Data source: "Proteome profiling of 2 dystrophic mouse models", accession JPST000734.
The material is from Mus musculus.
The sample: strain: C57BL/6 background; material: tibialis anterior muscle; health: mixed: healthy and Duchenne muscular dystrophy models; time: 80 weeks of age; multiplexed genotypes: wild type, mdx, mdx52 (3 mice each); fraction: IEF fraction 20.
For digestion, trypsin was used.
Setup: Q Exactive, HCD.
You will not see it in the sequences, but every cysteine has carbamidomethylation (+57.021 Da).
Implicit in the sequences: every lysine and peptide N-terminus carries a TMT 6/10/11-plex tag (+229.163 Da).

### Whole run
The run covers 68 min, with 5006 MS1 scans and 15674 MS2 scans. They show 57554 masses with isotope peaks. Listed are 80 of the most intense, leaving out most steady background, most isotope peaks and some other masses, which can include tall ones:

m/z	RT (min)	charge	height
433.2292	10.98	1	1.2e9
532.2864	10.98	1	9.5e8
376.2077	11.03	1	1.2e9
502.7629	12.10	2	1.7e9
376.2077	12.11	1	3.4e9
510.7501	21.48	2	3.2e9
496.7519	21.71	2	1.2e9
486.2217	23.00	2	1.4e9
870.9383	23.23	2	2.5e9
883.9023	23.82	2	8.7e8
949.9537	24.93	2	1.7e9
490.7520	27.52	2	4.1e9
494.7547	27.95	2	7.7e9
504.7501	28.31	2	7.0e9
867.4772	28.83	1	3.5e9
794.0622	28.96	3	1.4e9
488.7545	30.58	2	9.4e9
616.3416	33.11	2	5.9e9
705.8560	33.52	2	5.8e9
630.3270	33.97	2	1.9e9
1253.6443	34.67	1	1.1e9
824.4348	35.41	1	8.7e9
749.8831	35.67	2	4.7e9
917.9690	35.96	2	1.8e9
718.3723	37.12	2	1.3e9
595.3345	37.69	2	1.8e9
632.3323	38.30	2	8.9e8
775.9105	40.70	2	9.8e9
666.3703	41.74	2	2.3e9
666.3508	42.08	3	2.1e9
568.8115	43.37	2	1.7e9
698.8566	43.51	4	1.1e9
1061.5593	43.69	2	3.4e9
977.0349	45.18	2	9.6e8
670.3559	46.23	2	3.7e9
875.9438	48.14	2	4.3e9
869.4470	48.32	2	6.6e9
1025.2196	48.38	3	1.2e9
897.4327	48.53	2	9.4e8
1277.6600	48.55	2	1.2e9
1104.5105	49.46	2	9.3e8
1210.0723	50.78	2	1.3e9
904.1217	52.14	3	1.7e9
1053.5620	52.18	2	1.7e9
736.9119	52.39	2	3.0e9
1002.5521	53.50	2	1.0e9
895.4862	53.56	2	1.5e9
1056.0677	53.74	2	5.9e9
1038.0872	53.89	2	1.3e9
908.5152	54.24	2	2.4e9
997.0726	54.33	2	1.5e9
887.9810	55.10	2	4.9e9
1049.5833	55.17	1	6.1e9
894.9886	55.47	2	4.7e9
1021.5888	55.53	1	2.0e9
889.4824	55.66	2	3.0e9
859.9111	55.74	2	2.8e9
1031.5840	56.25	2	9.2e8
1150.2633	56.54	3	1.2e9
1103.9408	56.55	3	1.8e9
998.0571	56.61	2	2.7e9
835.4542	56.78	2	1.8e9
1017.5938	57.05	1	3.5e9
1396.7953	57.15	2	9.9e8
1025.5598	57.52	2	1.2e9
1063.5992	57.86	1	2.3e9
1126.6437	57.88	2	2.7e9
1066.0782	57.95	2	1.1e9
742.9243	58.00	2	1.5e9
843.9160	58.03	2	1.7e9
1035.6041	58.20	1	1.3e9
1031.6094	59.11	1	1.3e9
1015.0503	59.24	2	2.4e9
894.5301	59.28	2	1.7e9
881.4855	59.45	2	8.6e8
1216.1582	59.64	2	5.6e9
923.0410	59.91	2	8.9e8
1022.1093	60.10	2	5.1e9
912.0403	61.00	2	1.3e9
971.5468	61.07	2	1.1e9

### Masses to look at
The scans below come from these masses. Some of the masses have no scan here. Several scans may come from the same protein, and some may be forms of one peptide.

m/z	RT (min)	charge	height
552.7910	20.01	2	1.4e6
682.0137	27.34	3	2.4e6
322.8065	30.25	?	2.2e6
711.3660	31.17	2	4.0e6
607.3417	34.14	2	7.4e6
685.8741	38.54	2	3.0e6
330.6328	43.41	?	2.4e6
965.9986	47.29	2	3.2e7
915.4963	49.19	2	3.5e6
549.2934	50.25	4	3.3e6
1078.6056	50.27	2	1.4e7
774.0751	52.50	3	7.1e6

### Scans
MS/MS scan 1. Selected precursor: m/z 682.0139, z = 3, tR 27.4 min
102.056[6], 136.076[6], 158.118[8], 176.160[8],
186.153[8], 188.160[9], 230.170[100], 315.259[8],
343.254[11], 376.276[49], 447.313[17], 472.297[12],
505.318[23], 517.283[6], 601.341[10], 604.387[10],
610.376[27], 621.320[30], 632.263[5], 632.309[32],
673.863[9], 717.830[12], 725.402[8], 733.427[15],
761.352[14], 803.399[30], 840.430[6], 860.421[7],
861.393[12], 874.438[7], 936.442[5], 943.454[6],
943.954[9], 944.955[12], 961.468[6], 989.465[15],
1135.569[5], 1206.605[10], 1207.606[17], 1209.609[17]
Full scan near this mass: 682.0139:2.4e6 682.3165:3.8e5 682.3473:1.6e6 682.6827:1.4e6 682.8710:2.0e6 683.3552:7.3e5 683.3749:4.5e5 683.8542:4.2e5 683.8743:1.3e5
Peak labels: tag ion at 230.170, y_1 at 376.276, y_9^2+ at 621.320, b_5 at 803.399, y_3 at 610.376, y_2 at 447.313, b_2 at 472.297, b_11^2+ at 717.830, b_1 at 343.254, b_3 at 601.341, y_4 at 725.402, a_1 at 315.259, b_6 at 874.438, imm(Y) at 136.076, y_5 at 840.430, b_7-H2O at 943.454, imm(E) at 102.056, b_7 at 961.468
Leading candidate: LEESN(+0.98)ASSRDDYAK (prob. 0.99)

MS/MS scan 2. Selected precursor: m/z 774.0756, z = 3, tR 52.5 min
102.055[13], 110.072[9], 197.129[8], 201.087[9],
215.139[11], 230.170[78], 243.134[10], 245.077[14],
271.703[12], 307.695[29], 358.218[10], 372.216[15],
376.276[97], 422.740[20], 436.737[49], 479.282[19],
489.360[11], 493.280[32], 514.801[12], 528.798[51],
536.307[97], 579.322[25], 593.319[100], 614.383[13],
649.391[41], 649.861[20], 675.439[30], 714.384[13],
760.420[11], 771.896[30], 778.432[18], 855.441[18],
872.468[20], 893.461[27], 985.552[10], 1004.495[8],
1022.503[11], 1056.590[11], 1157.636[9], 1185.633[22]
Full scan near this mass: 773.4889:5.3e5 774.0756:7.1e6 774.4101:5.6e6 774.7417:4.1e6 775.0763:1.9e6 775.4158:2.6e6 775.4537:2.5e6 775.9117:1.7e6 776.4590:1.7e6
Peak labels: b_8^2+ at 593.319, y_1 at 376.276, y_2 at 536.307, tag ion at 230.170, b_7^2+ at 528.798, b_5^2+ at 436.737, y_3 at 649.391, b_6^2+ at 493.280, b_11^2+ at 771.896, b_3^2+ at 307.695, y_5 at 893.461, b_8 at 1185.633, b_5 at 872.468, b_9^2+ at 649.861, b_5-NH3 at 855.441, y_4 at 778.432, b_4^2+ at 372.216, int DE at 245.077, b_3 at 614.383, b_10^2+ at 714.384, imm(E) at 102.055, y_6 at 1022.503, int EL-CO at 215.139, b_7 at 1056.590, y_4-H2O at 760.420, int EL at 243.134, b_6 at 985.552, int AE at 201.087, a_8 at 1157.636, y_6-H2O at 1004.495
Leading candidate: LRDEELAELEDELCK (prob. 0.99)

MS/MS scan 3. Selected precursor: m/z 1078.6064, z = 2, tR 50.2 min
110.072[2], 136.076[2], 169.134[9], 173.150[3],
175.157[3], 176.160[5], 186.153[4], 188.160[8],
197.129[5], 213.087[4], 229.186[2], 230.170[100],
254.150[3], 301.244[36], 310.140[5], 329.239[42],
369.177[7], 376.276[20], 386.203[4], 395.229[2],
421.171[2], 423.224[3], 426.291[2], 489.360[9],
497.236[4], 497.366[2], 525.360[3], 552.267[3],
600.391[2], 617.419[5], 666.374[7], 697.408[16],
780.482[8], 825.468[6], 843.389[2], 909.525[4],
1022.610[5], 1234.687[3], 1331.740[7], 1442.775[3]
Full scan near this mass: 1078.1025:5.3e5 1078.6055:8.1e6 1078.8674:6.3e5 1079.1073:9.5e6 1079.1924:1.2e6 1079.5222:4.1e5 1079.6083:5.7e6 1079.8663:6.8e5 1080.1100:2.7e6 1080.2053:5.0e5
Peak labels: tag ion at 230.170, b_1 at 329.239, a_1 at 301.244, y_1 at 376.276, b_5 at 697.408, int PV-CO at 169.134, y_2 at 489.360, y_4 at 780.482, y_9^2+ at 666.374, int PVGD at 369.177, y_9 at 1331.740, b_6 at 825.468, int PPD at 310.140, y_3 at 617.419, int PV at 197.129, y_6 at 1022.610, int PD at 213.087, y_5 at 909.525, int PVGDQ at 497.236, int PPDIE at 552.267, b_3 at 525.360, y_8 at 1234.687, y_10-NH3 at 1442.775, int PPDI at 423.224, int PVG at 254.150, b_2 at 426.291, y_3-NH3 at 600.391, int EYQ at 421.171, imm(Y) at 136.076, a_3 at 497.366
Leading candidate: VPVGDQPPDIEYQIK (prob. 0.99)

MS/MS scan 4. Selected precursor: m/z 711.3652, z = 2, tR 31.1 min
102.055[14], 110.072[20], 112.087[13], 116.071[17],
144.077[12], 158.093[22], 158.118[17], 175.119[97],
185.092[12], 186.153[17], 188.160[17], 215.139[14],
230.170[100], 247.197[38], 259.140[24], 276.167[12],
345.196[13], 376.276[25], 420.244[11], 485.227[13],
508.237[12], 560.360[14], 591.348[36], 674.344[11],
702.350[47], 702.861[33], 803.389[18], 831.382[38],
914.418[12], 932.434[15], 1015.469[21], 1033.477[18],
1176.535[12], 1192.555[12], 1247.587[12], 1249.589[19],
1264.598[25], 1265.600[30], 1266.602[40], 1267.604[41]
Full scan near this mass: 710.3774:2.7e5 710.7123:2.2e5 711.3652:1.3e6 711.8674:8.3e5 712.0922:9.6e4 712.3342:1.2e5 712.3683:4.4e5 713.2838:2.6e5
Peak labels: tag ion at 230.170, y_1 at 175.119, b_4 at 702.350, b_5-H2O at 831.382, y_2-NH3 at 259.140, y_1-NH3 at 158.093, b_7-H2O at 1015.469, b_7 at 1033.477, b_6 at 932.434, imm(E) at 102.055, imm(R-NH3) at 112.087, b_1 at 345.196, y_2 at 276.167, b_6-H2O at 914.418
Leading candidate: DVEEM(+15.99)T(-18.01)TLTR (prob. 0.35) or DVE(-18.01)EM(+15.99)TTLTR (prob. 0.25) or DVEE(-18.01)M(+15.99)TTLTR (prob. 0.25)
The peaks do not settle the modification site.

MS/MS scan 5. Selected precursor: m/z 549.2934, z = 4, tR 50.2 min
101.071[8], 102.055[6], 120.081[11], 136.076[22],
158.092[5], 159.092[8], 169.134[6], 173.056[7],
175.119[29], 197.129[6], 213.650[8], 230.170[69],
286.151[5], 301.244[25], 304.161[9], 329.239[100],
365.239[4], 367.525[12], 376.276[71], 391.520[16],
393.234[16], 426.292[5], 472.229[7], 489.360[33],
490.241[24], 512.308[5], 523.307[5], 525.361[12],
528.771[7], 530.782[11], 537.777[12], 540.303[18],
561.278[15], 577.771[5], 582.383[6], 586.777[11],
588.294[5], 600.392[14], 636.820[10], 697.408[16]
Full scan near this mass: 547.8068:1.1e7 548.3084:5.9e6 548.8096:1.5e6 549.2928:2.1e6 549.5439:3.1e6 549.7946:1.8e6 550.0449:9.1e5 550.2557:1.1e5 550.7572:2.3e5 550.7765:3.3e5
Relative to scan 3, the neutral mass is about 37.95 Da heavier. Recurring here: that scan's b_1, b_2, b_3, b_5, y_1 and y_2.
Peak labels: b_1 at 329.239, y_1 at 376.276, tag ion at 230.170, y_2 at 489.360, a_1 at 301.244, imm(Y) at 136.076, b_5 at 697.408, y_3-NH3 at 600.392, b_3 at 525.361, y_8^2+ at 636.820, imm(Q) at 101.071, int GD at 173.056, b_4 at 582.383, imm(E) at 102.055, int PV-CO at 169.134, int PV at 197.129, b_2 at 426.292, y_7^2+ at 588.294
Leading candidate: VPVGDQPPDIEYQIK + a calcium ion in place of two protons (+37.947 Da) (site open) (prob. 0.90)

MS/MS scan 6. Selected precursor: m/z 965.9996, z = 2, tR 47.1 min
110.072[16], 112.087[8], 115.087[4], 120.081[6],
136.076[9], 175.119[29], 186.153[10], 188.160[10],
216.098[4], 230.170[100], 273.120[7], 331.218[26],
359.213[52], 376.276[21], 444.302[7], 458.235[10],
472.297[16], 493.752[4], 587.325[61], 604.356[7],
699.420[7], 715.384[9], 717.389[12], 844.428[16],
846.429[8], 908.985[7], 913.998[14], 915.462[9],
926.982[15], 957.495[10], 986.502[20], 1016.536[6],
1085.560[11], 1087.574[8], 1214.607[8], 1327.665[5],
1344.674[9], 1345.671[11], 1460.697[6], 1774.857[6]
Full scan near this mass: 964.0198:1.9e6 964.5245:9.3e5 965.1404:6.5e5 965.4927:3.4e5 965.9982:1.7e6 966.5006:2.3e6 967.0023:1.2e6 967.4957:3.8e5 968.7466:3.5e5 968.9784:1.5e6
Peak labels: tag ion at 230.170, b_3 at 587.325, b_1 at 359.213, a_1 at 331.218, b_7 at 986.502, b_2 at 472.297, b_5 at 844.428, y_6 at 717.389, y_12 M+1 at 1345.671, b_8 at 1085.560, precursor-NH3^2+ at 957.495, b_4 at 715.384, b_6 at 915.462, y_12 at 1344.674, b_9 at 1214.607, y_7 at 846.429, y_10 at 1087.574, imm(R-NH3) at 112.087, y_2-NH3 at 273.120, a_2 at 444.302, y_9 at 1016.536, int SQ at 216.098
Leading candidate: EIDQEAAVEVSQLRD (prob. 0.99)

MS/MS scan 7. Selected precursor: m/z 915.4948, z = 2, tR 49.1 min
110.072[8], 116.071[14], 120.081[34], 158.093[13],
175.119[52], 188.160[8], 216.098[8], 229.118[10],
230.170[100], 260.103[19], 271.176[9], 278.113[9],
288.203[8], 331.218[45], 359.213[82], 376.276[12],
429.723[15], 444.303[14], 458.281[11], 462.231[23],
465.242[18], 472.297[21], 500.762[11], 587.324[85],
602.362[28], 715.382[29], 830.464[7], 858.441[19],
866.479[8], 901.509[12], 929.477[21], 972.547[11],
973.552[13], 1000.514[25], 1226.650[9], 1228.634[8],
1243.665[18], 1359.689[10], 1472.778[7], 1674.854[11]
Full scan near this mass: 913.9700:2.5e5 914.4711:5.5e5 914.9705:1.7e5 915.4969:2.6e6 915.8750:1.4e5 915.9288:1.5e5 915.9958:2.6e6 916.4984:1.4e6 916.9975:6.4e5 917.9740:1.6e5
Against scan 6, this peptide measures about 101.01 Da lighter. Recurring here: scan 6's b_1, b_2, b_3 and b_4. Moved by the same mass: that scan's y_12 to 1243.665 (y_11 here).
Peak labels: tag ion at 230.170, b_3 at 587.324, b_1 at 359.213, y_1 at 175.119, a_1 at 331.218, b_4 at 715.382, y_5 at 602.362, b_7 at 1000.514, b_2 at 472.297, b_6 at 929.477, b_5 at 858.441, y_11 at 1243.665, a_2 at 444.303, y_1-NH3 at 158.093, y_9 M+1 at 973.552, y_8 at 901.509, y_9 at 972.547, int ID at 229.118, y_2-NH3 at 271.176, b_9 at 1228.634, int SQ at 216.098, y_2 at 288.203
Leading candidate: EIDQE(+14.02)AAVEVSQLR (prob. 0.90)

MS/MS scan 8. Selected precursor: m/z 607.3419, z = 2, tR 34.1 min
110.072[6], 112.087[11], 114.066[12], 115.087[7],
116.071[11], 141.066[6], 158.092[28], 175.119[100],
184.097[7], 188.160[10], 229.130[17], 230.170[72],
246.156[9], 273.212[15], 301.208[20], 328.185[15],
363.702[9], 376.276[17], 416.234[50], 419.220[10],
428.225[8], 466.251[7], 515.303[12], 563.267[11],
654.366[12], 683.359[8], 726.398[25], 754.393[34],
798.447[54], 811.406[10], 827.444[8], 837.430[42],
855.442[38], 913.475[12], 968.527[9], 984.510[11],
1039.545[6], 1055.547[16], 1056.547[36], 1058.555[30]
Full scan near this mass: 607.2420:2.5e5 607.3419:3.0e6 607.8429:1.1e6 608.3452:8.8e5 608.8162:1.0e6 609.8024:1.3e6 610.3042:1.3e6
Peak labels: y_1 at 175.119, tag ion at 230.170, y_8 at 798.447, b_2 at 416.234, b_7-H2O at 837.430, b_7 at 855.442, b_6 at 754.393, y_1-NH3 at 158.092, a_6 at 726.398, b_1 at 301.208, y_2-NH3 at 229.130, a_1 at 273.212, b_3 at 515.303, y_9 at 913.475, imm(R-NH3) at 112.087, b_8 at 968.527, y_2 at 246.156, a_7 at 827.444, b_5 at 683.359
Leading candidate: ADVD(-18.01)AATLAR (prob. 0.85)

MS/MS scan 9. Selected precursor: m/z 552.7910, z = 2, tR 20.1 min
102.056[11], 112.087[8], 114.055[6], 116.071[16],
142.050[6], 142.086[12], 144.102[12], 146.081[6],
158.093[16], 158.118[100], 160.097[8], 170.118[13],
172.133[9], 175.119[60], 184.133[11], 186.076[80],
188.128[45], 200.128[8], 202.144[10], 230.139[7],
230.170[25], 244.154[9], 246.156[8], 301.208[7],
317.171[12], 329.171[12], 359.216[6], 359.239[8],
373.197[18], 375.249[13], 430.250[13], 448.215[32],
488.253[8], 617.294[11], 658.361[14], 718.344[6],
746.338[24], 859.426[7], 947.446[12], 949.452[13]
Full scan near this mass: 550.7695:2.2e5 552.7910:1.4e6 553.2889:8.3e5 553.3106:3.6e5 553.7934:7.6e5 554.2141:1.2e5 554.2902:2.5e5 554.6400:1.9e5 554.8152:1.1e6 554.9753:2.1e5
Peak labels: y_1 at 175.119, tag ion at 230.170, b_4 at 746.338, y_1-NH3 at 158.093, imm(E) at 102.056, b_3 at 617.294, y_2 at 246.156, imm(R-NH3) at 112.087, y_3 at 359.239, b_2 at 488.253, b_5 at 859.426, b_1 at 359.216, a_4 at 718.344
Leading candidate: EEEEIAR (prob. 0.80) or EEEELAR (prob. 0.15)
Mass alone cannot separate the I and L versions.

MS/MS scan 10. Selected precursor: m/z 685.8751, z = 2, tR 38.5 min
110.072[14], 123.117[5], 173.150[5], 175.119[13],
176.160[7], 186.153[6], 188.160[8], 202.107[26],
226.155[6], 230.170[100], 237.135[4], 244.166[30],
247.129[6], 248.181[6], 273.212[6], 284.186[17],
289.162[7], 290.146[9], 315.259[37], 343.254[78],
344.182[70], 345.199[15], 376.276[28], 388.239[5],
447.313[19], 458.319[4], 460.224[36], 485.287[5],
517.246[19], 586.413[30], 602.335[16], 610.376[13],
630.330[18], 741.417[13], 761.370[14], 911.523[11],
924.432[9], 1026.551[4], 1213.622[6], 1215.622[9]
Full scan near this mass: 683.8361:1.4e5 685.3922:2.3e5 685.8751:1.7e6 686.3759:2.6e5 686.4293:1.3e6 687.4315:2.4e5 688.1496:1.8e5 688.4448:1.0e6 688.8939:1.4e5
Peak labels: tag ion at 230.170, b_2 at 460.224, y_1 at 376.276, b_3 at 517.246, y_2 at 447.313, b_4 at 630.330, a_4 at 602.335, b_1 at 345.199, b_5 at 761.370, y_3 at 610.376, y_4 at 741.417, y_6 at 911.523, b_6 at 924.432, y_7 at 1026.551
Leading candidate: DDGIMYAK (prob. 0.99)

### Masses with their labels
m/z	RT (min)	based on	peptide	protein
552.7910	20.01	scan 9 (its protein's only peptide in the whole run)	EEEEIAR (I or L uncertain)	Hspb2 (or a close relative) (rests on one peptide)
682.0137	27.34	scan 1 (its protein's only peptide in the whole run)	LEESN(+0.98)ASSRDDYAK	Ppp1r3a (rests on one peptide)
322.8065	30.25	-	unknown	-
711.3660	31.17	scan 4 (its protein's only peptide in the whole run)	DVEEM(+15.99)T(-18.01)TLTR (only a guess)	Vcan, if the peptide is right (rests on one peptide)
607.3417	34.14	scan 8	ADVD(-18.01)AATLAR	Des
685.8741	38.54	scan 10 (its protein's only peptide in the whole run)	DDGIMYAK	Nceh1 (rests on one peptide)
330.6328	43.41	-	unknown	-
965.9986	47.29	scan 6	EIDQEAAVEVSQLRD	Uqcrfs1
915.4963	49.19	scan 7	EIDQE(+14.02)AAVEVSQLR	Uqcrfs1
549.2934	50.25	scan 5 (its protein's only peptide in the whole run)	VPVGDQPPDIEYQIK, carrying a calcium ion in place of two protons (+37.947 Da) at an undetermined site	Dnm2 (rests on one peptide)
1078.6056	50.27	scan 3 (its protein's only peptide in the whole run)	VPVGDQPPDIEYQIK	Dnm2 (rests on one peptide)
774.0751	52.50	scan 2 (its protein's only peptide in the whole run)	LRDEELAELEDELCK	Tradd (rests on one peptide)

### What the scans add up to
- Scans 6 and 7: 2 peptides of Cytochrome b-c1 complex subunit Rieske, mitochondrial (Uqcrfs1, Q9CR68). These scans cover residues 183-197 of its 274 residues.